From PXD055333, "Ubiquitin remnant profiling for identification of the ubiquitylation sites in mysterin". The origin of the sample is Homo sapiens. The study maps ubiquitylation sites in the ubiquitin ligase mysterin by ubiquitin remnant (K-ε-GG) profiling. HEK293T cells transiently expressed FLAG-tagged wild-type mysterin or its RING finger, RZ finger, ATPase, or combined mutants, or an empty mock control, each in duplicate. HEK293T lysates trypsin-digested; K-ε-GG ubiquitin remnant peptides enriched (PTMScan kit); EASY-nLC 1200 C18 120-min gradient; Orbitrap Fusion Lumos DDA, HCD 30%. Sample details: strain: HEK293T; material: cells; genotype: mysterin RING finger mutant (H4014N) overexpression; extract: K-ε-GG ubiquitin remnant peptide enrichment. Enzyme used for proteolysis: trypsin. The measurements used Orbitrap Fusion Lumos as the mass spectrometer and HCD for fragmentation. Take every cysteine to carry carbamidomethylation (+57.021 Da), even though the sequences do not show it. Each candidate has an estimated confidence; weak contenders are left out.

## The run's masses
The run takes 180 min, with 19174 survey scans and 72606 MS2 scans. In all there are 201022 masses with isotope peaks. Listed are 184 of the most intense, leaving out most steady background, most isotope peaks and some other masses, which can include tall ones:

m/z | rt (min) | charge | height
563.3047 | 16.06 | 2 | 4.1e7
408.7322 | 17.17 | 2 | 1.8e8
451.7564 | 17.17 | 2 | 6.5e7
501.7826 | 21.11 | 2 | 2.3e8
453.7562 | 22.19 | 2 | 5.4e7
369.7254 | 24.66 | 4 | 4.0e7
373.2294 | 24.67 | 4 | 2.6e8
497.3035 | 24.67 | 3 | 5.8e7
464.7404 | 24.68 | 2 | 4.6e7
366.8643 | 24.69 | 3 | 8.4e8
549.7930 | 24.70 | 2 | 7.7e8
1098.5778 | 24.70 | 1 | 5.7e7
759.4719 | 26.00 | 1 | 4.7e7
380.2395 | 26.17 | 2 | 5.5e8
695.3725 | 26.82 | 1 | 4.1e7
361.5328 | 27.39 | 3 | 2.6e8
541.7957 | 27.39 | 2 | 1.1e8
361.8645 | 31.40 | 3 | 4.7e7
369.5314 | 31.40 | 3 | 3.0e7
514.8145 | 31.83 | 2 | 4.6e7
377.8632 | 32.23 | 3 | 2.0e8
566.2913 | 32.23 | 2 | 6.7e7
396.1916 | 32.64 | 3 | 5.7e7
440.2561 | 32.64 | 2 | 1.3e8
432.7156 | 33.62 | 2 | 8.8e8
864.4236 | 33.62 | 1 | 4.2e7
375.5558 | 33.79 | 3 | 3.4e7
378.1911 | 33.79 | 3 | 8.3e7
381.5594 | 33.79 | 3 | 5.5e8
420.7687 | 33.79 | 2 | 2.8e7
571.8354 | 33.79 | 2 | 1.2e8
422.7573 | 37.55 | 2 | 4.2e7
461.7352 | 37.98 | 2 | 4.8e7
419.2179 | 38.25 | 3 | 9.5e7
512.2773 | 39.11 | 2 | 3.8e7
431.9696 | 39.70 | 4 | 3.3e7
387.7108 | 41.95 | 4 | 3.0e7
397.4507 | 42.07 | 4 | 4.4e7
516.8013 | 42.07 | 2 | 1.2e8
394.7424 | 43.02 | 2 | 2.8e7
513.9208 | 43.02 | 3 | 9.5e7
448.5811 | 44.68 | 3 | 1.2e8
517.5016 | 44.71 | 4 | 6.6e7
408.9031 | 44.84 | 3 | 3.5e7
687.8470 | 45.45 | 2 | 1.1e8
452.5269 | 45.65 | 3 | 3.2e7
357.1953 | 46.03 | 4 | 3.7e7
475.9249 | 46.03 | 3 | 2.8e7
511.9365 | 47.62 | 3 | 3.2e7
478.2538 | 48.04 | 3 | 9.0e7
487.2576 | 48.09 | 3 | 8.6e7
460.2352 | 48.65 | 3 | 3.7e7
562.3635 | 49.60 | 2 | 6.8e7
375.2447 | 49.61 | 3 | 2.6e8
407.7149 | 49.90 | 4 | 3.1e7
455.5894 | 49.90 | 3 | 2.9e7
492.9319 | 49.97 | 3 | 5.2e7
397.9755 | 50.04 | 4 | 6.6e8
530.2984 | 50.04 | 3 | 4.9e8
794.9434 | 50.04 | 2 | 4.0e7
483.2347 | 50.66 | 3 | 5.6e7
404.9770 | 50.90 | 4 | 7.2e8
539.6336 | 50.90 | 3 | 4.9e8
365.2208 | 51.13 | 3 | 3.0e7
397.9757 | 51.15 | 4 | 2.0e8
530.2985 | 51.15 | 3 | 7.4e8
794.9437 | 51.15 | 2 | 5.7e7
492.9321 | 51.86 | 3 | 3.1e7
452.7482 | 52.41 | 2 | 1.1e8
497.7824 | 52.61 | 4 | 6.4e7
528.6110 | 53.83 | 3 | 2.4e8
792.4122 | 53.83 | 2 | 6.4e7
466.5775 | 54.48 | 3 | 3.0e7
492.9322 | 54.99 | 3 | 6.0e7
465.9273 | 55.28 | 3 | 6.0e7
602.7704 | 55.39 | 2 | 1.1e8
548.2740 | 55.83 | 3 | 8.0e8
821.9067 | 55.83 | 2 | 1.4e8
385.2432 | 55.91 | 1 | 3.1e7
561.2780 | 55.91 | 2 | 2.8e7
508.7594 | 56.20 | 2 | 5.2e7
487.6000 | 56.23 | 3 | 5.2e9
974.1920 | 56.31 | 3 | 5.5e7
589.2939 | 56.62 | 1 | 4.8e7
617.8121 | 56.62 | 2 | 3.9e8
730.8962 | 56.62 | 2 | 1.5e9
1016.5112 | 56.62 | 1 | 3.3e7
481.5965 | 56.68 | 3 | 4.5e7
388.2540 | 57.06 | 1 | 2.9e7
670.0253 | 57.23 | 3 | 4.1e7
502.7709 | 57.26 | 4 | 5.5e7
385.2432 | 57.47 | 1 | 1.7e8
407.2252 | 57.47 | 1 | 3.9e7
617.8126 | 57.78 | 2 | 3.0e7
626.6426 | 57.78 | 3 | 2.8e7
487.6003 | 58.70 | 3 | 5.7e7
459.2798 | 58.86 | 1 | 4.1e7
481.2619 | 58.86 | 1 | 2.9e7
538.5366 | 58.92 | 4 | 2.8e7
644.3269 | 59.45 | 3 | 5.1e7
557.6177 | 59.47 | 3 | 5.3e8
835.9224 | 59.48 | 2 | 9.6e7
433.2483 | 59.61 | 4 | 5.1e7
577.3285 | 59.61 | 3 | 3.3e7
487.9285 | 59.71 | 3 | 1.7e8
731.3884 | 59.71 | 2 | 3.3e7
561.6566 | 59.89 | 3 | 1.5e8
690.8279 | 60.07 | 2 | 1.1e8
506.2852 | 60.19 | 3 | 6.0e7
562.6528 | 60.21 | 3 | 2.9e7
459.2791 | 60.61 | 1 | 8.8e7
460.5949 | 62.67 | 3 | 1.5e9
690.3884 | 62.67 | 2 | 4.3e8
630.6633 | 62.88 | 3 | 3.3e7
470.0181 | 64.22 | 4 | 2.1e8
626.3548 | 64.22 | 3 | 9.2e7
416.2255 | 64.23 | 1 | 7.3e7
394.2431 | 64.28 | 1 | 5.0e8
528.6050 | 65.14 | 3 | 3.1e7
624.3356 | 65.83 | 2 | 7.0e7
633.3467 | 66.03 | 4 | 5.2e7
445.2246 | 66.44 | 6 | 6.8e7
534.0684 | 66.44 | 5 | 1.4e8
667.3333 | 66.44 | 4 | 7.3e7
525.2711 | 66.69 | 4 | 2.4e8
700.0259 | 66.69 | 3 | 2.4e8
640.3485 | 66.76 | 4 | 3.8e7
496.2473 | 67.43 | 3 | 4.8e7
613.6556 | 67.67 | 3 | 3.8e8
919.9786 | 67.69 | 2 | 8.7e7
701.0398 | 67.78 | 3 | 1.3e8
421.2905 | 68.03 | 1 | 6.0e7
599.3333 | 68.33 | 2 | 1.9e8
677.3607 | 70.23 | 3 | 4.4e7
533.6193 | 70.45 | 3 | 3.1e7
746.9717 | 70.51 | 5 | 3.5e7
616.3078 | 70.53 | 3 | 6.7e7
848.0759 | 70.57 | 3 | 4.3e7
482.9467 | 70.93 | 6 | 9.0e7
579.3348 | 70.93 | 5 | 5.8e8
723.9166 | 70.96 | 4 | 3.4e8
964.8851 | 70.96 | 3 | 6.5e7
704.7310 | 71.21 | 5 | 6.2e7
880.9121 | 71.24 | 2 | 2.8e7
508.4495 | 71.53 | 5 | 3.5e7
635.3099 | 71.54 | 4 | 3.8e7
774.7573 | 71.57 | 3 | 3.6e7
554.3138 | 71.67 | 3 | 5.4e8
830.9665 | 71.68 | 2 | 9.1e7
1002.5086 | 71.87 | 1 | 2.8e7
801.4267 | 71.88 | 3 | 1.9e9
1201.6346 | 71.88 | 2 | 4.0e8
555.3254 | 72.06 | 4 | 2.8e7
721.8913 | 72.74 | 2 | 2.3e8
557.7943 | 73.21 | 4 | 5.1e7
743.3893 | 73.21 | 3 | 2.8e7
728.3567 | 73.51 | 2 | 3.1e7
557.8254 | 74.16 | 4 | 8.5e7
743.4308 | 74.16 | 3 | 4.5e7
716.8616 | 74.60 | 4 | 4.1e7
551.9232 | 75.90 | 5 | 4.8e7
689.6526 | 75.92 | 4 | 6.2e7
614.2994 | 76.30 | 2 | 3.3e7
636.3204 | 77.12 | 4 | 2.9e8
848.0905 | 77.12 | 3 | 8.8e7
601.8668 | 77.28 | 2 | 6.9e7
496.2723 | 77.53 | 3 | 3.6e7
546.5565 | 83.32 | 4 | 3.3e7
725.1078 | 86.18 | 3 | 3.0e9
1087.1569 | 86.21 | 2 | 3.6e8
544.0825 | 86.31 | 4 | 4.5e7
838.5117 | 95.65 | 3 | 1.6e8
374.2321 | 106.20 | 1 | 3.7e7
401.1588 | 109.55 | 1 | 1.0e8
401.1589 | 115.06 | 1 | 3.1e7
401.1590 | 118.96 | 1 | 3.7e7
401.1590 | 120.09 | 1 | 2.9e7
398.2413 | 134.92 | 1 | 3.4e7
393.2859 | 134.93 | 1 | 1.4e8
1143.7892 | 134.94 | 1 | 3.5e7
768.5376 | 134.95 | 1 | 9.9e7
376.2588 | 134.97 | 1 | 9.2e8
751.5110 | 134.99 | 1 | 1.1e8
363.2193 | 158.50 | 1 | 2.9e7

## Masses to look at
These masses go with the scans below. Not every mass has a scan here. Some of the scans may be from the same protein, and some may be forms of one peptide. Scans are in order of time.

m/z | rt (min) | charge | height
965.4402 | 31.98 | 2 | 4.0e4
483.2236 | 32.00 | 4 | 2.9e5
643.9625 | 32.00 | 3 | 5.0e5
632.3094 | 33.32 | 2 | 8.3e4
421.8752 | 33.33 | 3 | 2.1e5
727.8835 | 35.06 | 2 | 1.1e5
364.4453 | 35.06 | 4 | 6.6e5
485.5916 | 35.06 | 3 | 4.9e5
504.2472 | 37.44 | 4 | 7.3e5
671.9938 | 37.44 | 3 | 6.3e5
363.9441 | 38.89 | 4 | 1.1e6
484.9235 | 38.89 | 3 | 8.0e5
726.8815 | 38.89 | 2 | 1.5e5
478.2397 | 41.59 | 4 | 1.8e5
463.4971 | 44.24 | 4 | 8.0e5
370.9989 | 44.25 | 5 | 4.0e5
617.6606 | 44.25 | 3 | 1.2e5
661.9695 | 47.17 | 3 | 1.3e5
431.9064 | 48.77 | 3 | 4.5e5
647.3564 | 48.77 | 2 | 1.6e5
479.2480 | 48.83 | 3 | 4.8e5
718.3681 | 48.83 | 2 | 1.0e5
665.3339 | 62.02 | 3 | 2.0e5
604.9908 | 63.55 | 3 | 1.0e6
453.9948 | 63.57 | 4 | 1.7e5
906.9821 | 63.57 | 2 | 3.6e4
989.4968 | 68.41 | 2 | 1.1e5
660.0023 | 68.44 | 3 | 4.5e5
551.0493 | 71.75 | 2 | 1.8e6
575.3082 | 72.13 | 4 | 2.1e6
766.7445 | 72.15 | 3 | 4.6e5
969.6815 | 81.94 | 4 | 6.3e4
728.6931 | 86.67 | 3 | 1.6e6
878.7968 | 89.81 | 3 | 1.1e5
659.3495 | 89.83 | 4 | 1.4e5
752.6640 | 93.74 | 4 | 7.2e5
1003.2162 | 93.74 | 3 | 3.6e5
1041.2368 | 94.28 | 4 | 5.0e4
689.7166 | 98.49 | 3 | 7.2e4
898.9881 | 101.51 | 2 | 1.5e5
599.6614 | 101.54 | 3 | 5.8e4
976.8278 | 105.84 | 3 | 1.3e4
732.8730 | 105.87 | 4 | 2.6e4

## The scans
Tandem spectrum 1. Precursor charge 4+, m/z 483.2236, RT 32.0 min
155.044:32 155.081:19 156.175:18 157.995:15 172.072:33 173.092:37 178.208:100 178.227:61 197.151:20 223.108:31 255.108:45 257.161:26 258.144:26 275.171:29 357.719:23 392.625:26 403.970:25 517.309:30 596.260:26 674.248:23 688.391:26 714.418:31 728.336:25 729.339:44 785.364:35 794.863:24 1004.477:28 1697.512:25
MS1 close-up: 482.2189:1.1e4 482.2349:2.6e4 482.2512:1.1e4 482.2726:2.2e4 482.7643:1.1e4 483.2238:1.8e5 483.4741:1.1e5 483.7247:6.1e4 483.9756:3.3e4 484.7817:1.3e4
Peak identities: 155.044 b2-NH3; 172.072 b2; 255.108 b3-H2O; 257.161 y2-H2O; 258.144 y2-NH3; 275.171 y2; 517.309 y3; 729.339 y11++; 785.364 y12-NH3++
Leading candidate: GNTAEGCVHETQEK(gg)QK, highly likely

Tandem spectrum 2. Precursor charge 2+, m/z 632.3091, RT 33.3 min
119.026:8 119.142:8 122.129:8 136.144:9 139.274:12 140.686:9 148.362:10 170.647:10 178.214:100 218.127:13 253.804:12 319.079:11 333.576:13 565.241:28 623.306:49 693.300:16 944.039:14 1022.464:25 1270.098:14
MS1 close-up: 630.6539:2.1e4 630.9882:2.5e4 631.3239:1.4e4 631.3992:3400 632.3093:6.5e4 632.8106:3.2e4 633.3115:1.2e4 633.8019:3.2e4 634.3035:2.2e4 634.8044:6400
Peak identities: 565.241 y5; 623.306 parent-H2O++; 693.300 y6; 1022.464 y8
Leading candidate: QISK(gg)QGMSDR, highly likely

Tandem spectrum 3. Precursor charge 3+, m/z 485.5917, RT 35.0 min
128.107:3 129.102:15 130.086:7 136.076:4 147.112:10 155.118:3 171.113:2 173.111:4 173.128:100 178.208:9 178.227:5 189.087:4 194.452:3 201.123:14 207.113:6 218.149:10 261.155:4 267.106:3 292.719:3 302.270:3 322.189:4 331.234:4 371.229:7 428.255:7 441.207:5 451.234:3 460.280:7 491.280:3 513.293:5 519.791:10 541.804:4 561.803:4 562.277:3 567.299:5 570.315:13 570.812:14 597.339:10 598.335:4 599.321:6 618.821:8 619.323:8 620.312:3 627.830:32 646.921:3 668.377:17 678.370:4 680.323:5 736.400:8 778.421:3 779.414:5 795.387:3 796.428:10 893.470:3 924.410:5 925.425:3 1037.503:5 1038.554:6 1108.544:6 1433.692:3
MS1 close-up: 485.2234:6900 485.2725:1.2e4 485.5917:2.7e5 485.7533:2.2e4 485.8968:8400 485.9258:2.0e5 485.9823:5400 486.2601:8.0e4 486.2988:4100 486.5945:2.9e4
Peak identities: 129.102 y1-H2O; 130.086 y1-NH3; 147.112 y1; 173.128 a2; 201.123 b2; 218.149 y2; 331.234 y3; 451.234 int AHEL; 460.280 y4; 519.791 y8++; 561.803 y9-NH3++; 570.315 y9++; 570.812 y9++ iso1; 597.339 y5; 618.821 y10-H2O++; 619.323 b10++; 627.830 y10++; 668.377 y6; 778.421 y7-H2O; 779.414 y7-NH3; 796.428 y7; 1038.554 y8
Leading candidate: TVDTK(gg)QAHELAK, almost certain

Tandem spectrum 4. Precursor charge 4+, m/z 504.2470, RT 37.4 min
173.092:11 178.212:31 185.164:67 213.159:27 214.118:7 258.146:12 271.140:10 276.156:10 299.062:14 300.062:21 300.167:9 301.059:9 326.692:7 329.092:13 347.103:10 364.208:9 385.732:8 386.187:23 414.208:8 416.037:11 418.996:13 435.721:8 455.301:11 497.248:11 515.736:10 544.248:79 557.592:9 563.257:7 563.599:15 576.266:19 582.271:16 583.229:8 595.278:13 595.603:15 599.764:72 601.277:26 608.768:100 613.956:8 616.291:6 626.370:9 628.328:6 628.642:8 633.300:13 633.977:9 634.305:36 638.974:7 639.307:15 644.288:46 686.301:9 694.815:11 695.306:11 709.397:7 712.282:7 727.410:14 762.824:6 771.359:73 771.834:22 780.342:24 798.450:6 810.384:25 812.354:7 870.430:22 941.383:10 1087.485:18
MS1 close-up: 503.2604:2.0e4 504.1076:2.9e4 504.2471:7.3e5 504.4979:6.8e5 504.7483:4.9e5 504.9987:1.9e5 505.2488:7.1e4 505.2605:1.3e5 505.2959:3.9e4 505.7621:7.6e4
Peak identities: 173.092 int TA; 185.164 a2; 213.159 b2; 258.146 y2-H2O; 276.156 y2; 300.167 int K(gg)G; 329.092 int EGC-H2O; 347.103 int EGC; 364.208 b6++; 386.187 y6++; 414.208 int K(gg)GN; 435.721 y7++; 455.301 b3; 515.736 y8++; 544.248 y9++; 599.764 y10-H2O++; 601.277 y15+++; 608.768 y10++; 616.291 y5-H2O; 626.370 b5; 634.305 y5; 638.974 y16+++; 639.307 y16+++ iso1; 644.288 y11++; 686.301 y12-NH3++; 694.815 y12++; 709.397 b6-H2O; 727.410 b6; 771.359 y6; 771.834 y14-NH3++; 780.342 y14++; 798.450 b7; 870.430 y7; 1087.485 y9
Leading candidate: VLK(gg)GNTAEGCVHETQEK, almost certain

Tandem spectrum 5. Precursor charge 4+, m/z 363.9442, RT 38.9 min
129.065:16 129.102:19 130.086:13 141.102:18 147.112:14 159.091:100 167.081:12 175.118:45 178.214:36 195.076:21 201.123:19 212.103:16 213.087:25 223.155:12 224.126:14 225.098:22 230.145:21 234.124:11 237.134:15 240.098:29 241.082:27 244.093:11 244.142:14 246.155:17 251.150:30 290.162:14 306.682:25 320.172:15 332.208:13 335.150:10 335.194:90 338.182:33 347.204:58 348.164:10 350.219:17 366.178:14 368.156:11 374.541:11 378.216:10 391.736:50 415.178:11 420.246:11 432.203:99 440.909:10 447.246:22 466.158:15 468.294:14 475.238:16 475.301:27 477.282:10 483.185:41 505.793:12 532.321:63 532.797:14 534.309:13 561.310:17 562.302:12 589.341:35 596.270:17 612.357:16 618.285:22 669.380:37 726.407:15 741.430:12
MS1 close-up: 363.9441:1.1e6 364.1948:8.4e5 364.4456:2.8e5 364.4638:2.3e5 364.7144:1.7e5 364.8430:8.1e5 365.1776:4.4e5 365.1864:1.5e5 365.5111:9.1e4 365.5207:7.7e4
Peak identities: 175.118 y1; 240.098 b2-H2O; 241.082 b2-NH3; 246.155 y2; 347.204 y3; 368.156 b3-H2O; 420.246 y6++; 483.185 b4-H2O; 589.341 y4; 596.270 b5-H2O; 726.407 y5
Leading candidate: QEQDLLHK(gg)TAR, almost certain
Another precursor seems to contribute: HSIHWPCR, charge 3, m/z 364.84; its peaks: 225.098 b2; 335.150 y2; 338.182 b3; 432.203 y3; 475.238 b4; 618.285 y4

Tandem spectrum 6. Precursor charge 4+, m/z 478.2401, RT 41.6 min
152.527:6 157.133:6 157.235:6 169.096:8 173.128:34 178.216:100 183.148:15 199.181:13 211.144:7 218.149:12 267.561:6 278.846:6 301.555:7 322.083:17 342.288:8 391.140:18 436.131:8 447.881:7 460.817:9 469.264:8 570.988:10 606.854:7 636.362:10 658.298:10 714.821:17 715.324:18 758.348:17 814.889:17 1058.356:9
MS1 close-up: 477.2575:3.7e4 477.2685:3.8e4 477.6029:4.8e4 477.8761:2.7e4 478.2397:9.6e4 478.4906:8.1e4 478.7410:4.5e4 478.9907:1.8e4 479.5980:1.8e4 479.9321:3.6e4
Peak identities: no assignments
Leading candidate: unknown

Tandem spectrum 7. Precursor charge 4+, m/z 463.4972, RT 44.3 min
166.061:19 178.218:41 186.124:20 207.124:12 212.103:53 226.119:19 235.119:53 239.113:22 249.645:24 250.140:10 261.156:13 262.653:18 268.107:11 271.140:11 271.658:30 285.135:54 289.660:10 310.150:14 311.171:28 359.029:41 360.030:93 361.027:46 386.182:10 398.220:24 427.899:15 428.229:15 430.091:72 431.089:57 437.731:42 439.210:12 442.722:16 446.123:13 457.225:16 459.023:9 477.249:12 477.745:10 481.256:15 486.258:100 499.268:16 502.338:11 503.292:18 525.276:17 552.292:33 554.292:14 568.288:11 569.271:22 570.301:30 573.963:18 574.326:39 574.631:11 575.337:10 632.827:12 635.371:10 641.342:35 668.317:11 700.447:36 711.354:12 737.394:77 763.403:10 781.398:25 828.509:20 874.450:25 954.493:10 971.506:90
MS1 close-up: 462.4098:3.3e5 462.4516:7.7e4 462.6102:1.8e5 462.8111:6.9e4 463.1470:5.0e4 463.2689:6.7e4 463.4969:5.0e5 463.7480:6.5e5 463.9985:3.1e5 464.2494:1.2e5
Peak identities: 250.140 b4++; 261.156 b2; 310.150 int HTA; 311.171 int PNV; 386.182 int FHT; 398.220 b3; 427.899 y10+++; 428.229 y10+++ iso1; 437.731 y6++; 477.249 int YAK(gg); 477.745 y7-NH3++; 481.256 b4-H2O; 486.258 y7++; 499.268 b4; 503.292 y3; 552.292 b5-H2O; 570.301 b5; 574.326 y4; 632.827 y10-NH3++; 641.342 y10++; 711.354 int PHYAK(gg); 737.394 y5; 763.403 b7-H2O; 781.398 b7; 874.450 y6; 954.493 y7-NH3; 971.506 y7
Leading candidate: LFHTAPNVPHYAK(gg)NK, almost certain

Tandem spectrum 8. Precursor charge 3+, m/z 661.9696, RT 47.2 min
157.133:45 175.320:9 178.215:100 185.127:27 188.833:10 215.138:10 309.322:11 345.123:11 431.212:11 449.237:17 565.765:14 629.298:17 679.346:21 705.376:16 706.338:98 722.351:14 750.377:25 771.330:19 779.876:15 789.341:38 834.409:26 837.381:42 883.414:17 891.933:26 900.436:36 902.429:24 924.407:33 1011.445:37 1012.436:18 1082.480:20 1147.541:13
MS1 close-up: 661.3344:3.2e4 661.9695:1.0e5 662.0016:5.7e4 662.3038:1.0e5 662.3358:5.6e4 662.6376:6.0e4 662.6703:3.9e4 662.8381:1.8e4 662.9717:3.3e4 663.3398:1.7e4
Peak identities: 157.133 int LA-CO; 185.127 int LA; 215.138 int TL; 449.237 y4; 706.338 y7; 771.330 b7-H2O; 789.341 b7; 837.381 y8; 902.429 b8; 924.407 y9; 1011.445 y10; 1082.480 y11
Leading candidate: GK(gg)GEDSTLASSMGEATNSK, highly likely

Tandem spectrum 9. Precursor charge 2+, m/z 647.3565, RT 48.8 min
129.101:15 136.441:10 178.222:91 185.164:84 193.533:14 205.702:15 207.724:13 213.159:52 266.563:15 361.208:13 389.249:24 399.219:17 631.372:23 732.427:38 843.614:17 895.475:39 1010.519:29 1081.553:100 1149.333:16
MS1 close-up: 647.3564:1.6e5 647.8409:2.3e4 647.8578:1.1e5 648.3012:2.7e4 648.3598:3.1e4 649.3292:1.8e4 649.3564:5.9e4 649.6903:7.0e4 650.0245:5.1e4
Peak identities: 129.101 y1-H2O; 185.164 a2; 213.159 b2; 389.249 y2; 399.219 b4; 631.372 y4; 732.427 y5; 895.475 y6; 1010.519 y7; 1081.553 y8
Leading candidate: LVADYTLEK(gg)K, highly likely

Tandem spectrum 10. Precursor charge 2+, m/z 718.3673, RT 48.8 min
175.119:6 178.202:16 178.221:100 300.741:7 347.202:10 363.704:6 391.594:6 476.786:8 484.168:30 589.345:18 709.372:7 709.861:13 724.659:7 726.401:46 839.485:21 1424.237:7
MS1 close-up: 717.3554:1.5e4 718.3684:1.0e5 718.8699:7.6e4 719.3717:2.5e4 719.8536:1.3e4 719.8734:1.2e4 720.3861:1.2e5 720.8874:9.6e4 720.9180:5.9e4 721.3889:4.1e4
Relative to scan 5, the neutral mass is about 17.03 Da lighter. Shared peaks include that scan's y1, y3, y4 and y5.
Peak identities: 175.119 y1; 347.202 y3; 363.704 y5++; 476.786 y7++; 484.168 b4; 589.345 y4; 709.861 parent-NH3++; 726.401 y5; 839.485 y6
Leading candidate: (pyro)-QEQDLLHK(gg)TAR, almost certain

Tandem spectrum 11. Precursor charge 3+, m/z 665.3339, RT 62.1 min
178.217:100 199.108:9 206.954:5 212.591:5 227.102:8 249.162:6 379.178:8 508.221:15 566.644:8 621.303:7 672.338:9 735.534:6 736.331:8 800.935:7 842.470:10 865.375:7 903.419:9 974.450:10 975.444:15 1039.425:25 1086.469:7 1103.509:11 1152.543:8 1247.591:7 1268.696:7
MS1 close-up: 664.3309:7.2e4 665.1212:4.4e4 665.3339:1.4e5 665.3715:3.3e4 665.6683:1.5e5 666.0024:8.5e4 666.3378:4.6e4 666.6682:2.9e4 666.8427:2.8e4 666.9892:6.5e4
Peak identities: 379.178 y3; 508.221 y4; 621.303 y5; 672.338 y6-CH4SO; 736.331 y6; 842.470 b7; 865.375 y7; 975.444 y9-CH4SO; 1039.425 y9; 1247.591 y11-H2O
Leading candidate: GTSQIK(gg)LLSSEDIEGM(ox)R, highly likely

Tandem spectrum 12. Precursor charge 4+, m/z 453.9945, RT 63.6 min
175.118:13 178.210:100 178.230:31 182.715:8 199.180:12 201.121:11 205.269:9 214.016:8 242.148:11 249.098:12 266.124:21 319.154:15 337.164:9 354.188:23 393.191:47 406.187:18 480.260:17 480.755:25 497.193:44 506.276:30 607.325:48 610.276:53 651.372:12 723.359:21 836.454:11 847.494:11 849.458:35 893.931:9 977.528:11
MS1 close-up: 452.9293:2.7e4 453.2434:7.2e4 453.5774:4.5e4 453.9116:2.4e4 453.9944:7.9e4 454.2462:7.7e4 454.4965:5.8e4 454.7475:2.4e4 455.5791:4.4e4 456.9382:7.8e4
Peak identities: 175.118 y1; 201.121 int LS; 242.148 int LQ; 249.098 b4++; 266.124 b2; 319.154 b3-H2O; 337.164 b3; 393.191 y3; 480.260 y7-H2O++; 480.755 y7-NH3++; 497.193 b4; 506.276 y4; 607.325 y5; 610.276 b5; 723.359 b6; 836.454 b7; 849.458 y6; 977.528 y7
Leading candidate: HQACLLLQK(gg)TLSMR, almost certain

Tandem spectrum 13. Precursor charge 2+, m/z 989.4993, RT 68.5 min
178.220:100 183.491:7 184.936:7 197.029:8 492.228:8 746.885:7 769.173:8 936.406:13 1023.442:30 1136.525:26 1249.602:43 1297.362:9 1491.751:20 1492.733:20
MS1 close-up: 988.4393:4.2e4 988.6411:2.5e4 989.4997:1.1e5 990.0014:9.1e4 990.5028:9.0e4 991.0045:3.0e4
Peak identities: 492.228 y4; 936.406 y8; 1023.442 y9; 1136.525 y10; 1249.602 y11; 1491.751 y12
Leading candidate: GTSQIK(gg)LLSSEDIEGMR, highly likely

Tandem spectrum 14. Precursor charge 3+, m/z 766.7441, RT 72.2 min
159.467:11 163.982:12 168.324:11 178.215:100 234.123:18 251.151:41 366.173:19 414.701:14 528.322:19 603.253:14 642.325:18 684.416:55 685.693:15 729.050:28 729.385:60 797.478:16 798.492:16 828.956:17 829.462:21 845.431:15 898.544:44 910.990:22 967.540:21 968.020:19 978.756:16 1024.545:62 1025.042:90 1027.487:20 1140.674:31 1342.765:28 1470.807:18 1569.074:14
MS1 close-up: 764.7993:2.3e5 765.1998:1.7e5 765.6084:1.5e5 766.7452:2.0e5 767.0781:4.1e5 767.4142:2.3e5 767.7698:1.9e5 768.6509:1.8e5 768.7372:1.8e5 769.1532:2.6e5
Peak identities: 251.151 b2; 366.173 b3; 414.701 b6++; 528.322 y4; 642.325 b5; 684.416 y6; 729.050 y17+++; 729.385 y17+++ iso1; 828.956 y13++; 829.462 y13++ iso1; 898.544 y8; 1024.545 y16++; 1025.042 y16++ iso1; 1027.487 b8; 1140.674 y9; 1342.765 y11; 1470.807 y12
Leading candidate: LHDLYWQAMK(gg)TLGVQRPK, almost certain

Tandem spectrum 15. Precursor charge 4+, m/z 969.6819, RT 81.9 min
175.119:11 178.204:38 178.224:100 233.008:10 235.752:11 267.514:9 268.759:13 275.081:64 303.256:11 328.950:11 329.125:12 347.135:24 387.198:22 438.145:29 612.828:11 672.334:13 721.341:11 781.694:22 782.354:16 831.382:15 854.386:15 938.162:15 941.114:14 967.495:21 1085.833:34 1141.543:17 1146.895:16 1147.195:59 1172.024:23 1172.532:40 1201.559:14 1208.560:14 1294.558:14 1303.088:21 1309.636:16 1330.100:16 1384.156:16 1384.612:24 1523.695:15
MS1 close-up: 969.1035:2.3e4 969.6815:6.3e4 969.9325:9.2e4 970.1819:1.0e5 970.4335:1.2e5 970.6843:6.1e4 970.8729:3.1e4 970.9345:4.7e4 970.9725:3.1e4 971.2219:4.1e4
Peak identities: 175.119 y1; 275.081 b2; 387.198 y3; 438.145 b3; 672.334 int PSPLNY; 781.694 y19+++; 854.386 y7; 967.495 y8; 1172.024 y19++; 1172.532 y19++ iso1; 1309.636 y11
Leading candidate: NCYPSPLNYYNFPK(gg)SCCTSVNEVICHGIPDR, highly likely

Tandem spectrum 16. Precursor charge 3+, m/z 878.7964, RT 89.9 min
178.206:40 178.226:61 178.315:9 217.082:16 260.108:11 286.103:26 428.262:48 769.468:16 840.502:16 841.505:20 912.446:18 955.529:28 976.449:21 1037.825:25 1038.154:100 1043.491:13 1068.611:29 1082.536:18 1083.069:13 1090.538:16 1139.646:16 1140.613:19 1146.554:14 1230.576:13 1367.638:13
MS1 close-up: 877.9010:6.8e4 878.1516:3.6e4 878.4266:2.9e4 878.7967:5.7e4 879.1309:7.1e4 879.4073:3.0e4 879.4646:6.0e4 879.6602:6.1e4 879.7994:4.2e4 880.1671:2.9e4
Peak identities: 428.262 y4; 769.468 y6; 840.502 y7; 955.529 y8; 1068.611 y9; 1139.646 y10
Leading candidate: KLVQTTYECLMQAIDAVK(gg)PGVR, highly likely

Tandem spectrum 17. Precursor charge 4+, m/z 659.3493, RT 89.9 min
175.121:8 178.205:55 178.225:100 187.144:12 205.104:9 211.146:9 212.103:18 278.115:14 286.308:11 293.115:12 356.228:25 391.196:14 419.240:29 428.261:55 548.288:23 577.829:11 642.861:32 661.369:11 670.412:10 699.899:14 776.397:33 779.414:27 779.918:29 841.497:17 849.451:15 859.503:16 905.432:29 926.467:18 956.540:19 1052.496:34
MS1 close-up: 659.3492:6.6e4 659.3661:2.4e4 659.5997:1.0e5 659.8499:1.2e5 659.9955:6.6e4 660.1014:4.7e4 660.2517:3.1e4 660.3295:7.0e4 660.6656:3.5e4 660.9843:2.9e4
Peak identities: 175.121 y1; 356.228 b2; 428.261 y4; 642.861 y12++; 779.414 y14++; 779.918 y14++ iso1; 841.497 y8
Leading candidate: K(gg)LVQTTYECLMQAIDAVKPGVR, highly likely

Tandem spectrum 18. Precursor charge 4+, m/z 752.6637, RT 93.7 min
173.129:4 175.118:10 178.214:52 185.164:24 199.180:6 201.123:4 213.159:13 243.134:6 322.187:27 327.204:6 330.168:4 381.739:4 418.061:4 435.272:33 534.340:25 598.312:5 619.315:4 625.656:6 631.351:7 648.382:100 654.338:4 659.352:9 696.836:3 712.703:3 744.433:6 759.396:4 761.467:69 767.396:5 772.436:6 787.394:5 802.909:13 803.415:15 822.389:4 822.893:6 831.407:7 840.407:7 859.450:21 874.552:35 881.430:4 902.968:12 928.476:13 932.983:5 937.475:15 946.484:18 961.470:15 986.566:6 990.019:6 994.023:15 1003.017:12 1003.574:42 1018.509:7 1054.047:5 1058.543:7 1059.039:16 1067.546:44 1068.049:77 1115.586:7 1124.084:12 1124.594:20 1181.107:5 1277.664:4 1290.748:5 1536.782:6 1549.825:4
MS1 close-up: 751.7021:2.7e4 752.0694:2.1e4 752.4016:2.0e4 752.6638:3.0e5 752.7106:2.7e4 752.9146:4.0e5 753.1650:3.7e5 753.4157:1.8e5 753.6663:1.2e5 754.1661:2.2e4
Peak identities: 173.129 int LS-CO; 175.118 y1; 185.164 a2; 201.123 int LS; 213.159 b2; 243.134 int LE; 322.187 y2; 327.204 int LNV; 330.168 int SLE; 435.272 y3; 534.340 y4; 598.312 b6; 631.351 y5-NH3; 648.382 y5; 744.433 y6-NH3; 761.467 y6; 767.396 b13++; 802.909 b14++; 803.415 b14++ iso1; 859.450 b15++; 874.552 y7; 902.968 b16++; 937.475 b17-H2O++; 946.484 b17++; 986.566 y8-NH3; 994.023 b18-H2O++; 1003.017 b18++; 1058.543 b19-H2O++; 1059.039 b19-NH3++; 1067.546 b19++; 1068.049 b19++ iso1; 1115.586 b20-NH3++; 1124.084 b20++; 1124.594 b20++ iso1; 1277.664 b11; 1290.748 y11
Leading candidate: VLGEAQTK(gg)AQHQQALSSLELLNVLFR, almost certain

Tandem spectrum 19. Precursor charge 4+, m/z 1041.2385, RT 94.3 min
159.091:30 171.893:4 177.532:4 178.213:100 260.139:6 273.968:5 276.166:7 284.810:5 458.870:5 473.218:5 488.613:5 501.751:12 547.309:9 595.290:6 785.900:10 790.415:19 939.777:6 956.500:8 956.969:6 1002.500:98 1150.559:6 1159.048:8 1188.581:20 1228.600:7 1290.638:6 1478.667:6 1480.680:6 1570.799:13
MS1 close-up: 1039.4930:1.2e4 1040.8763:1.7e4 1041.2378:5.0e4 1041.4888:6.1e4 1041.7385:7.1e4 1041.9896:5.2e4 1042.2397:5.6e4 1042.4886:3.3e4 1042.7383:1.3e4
Peak identities: 159.091 imm. W; 276.166 y2; 501.751 y9++; 547.309 y5; 785.900 b14++; 790.415 y7; 956.500 b17++; 1002.500 y9; 1188.581 y10; 1478.667 b26-H2O++; 1570.799 b14
Leading candidate: AVGVMK(gg)SGHVFTIEPMICEGGWQDETWPDGWTAVTR, about even

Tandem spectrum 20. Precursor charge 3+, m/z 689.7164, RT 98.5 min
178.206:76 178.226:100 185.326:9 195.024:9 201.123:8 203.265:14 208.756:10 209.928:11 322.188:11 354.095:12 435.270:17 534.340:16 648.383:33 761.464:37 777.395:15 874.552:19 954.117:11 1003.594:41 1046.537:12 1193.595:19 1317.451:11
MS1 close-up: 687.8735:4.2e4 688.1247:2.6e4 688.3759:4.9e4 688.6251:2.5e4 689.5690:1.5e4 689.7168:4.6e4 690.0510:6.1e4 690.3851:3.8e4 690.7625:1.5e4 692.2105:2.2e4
Compared with scan 18, this peptide measures about 940.50 Da lighter. The peaks in common include scan 18's y2, y3, y4, y5, y6 and y7.
Peak identities: 201.123 int LS; 322.188 y2; 435.270 y3; 534.340 y4; 648.383 y5; 761.464 y6; 777.395 b7; 874.552 y7; 1003.594 y8; 1046.537 b10-H2O; 1193.595 b11
Leading candidate: AQHQQALSSLELLNVLFR, highly likely

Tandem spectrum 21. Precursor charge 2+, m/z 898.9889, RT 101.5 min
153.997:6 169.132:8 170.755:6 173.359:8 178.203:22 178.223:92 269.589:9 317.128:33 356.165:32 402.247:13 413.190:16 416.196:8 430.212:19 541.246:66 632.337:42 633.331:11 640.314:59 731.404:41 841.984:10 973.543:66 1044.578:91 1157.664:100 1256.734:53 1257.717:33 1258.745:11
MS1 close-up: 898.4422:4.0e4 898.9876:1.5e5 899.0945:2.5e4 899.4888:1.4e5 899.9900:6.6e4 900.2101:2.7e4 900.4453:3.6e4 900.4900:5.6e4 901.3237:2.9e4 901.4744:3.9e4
Peak identities: 317.128 int MGQ; 356.165 b3; 402.247 y3; 413.190 b4; 416.196 int MGQV; 430.212 int LMGQ; 541.246 b5; 632.337 y5; 640.314 b6; 731.404 y6; 973.543 y7; 1044.578 y8; 1157.664 y9; 1256.734 y10
Leading candidate: (pyro)-QLMGQVLAK(gg)VTENLR, almost certain

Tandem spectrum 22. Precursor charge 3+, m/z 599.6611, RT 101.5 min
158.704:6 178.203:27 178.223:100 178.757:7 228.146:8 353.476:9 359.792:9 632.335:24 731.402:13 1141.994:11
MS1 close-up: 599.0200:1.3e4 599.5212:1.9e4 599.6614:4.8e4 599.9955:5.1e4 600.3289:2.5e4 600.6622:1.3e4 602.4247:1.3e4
Peak identities: 632.335 y5; 731.402 y6
Leading candidate: (pyro)-QLMGQVLAK(gg)VTENLR, about even

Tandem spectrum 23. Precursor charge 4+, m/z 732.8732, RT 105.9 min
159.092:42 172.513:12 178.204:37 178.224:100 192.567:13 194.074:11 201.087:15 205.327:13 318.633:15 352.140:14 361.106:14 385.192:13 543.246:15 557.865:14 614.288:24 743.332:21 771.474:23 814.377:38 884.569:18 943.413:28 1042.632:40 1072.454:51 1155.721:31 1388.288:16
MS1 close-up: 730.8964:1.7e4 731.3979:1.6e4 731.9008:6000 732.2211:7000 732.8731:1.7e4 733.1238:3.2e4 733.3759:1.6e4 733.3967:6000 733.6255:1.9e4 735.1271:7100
Peak identities: 159.092 imm. W; 201.087 int EA; 543.246 b5; 614.288 b6; 743.332 b7; 771.474 y5; 814.377 b8; 884.569 y6; 943.413 b9; 1042.632 y8; 1072.454 b10; 1155.721 y9
Leading candidate: RGEAEAEAEEWEAESVLGTLLQK(gg)LR, highly likely

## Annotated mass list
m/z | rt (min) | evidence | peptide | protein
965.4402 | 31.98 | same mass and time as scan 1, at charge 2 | GNTAEGCVHETQEK(gg)QK | MYBBP1A
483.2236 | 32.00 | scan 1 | GNTAEGCVHETQEK(gg)QK | MYBBP1A
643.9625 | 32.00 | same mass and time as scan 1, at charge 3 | GNTAEGCVHETQEK(gg)QK | MYBBP1A
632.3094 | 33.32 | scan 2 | QISK(gg)QGMSDR | RAD54L2
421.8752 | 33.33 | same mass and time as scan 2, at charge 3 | QISK(gg)QGMSDR | RAD54L2
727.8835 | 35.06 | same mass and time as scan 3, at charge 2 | TVDTK(gg)QAHELAK | NRAS
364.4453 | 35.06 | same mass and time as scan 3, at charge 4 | TVDTK(gg)QAHELAK | NRAS
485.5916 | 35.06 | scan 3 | TVDTK(gg)QAHELAK | NRAS
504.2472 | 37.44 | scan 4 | VLK(gg)GNTAEGCVHETQEK | MYBBP1A
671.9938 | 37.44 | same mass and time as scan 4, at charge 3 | VLK(gg)GNTAEGCVHETQEK | MYBBP1A
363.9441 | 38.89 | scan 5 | QEQDLLHK(gg)TAR | MYBBP1A
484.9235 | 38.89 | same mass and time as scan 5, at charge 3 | QEQDLLHK(gg)TAR | MYBBP1A
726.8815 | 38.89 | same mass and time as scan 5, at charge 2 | QEQDLLHK(gg)TAR | MYBBP1A
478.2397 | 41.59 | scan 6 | no label | -
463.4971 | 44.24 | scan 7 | LFHTAPNVPHYAK(gg)NK | METAP1
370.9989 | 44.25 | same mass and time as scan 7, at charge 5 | LFHTAPNVPHYAK(gg)NK | METAP1
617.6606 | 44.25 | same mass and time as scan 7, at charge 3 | LFHTAPNVPHYAK(gg)NK | METAP1
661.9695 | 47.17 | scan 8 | GK(gg)GEDSTLASSMGEATNSK | RAD54L2
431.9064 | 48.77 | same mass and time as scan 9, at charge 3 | LVADYTLEK(gg)K | RAD54L2
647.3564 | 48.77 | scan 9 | LVADYTLEK(gg)K | RAD54L2
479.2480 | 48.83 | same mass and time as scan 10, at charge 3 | (pyro)-QEQDLLHK(gg)TAR | MYBBP1A
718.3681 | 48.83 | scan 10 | (pyro)-QEQDLLHK(gg)TAR | MYBBP1A
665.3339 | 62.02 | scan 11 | GTSQIK(gg)LLSSEDIEGM(ox)R | METAP1
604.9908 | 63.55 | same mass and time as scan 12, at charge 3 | HQACLLLQK(gg)TLSMR | MYBBP1A
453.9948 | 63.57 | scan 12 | HQACLLLQK(gg)TLSMR | MYBBP1A
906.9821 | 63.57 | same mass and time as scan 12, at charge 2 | HQACLLLQK(gg)TLSMR | MYBBP1A
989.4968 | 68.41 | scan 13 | GTSQIK(gg)LLSSEDIEGMR | METAP1
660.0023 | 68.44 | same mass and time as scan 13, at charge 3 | GTSQIK(gg)LLSSEDIEGMR | METAP1
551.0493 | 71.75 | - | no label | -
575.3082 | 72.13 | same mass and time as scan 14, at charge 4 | LHDLYWQAMK(gg)TLGVQRPK | MYBBP1A
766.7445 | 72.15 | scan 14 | LHDLYWQAMK(gg)TLGVQRPK | MYBBP1A
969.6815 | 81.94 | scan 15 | NCYPSPLNYYNFPK(gg)SCCTSVNEVICHGIPDR | METAP1
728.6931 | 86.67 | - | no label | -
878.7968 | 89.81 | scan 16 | KLVQTTYECLMQAIDAVK(gg)PGVR | METAP1
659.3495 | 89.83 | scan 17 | K(gg)LVQTTYECLMQAIDAVKPGVR | METAP1
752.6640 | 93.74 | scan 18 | VLGEAQTK(gg)AQHQQALSSLELLNVLFR | MYBBP1A
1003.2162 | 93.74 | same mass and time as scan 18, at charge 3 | VLGEAQTK(gg)AQHQQALSSLELLNVLFR | MYBBP1A
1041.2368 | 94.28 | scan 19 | AVGVMK(gg)SGHVFTIEPMICEGGWQDETWPDGWTAVTR (uncertain) | METAP1, if the peptide is right
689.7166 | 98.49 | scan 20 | AQHQQALSSLELLNVLFR | MYBBP1A
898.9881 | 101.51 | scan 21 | (pyro)-QLMGQVLAK(gg)VTENLR | MYBBP1A
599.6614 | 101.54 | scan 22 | (pyro)-QLMGQVLAK(gg)VTENLR (uncertain) | MYBBP1A, if the peptide is right
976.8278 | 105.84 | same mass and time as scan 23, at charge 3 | RGEAEAEAEEWEAESVLGTLLQK(gg)LR | DUSP9
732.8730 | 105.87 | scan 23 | RGEAEAEAEEWEAESVLGTLLQK(gg)LR | DUSP9

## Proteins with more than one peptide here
- Scans 1, 4, 5, 10, 12, 14, 18, 20 and 21: 8 peptides of Myb-binding protein 1A (MYBBP1A, Q9BQG0). These scans cover residues 867-877, 933-951, 1028-1041, 1054-1094 and 1131-1148 of its 1328 residues. Scan 22 may belong here too.
- Scans 2, 8 and 9: 3 peptides of Helicase ARIP4 (RAD54L2, Q9Y4B4). These scans cover residues 664-682, 864-873 and 878-887 of its 1467 residues.
- Scans 7, 11, 13, 15, 16 and 17: 4 peptides of Methionine aminopeptidase 1 (METAP1, P53582). These scans cover residues 124-140, 178-208, 247-268 and 299-313 of its 386 residues. Scan 19 may belong here too.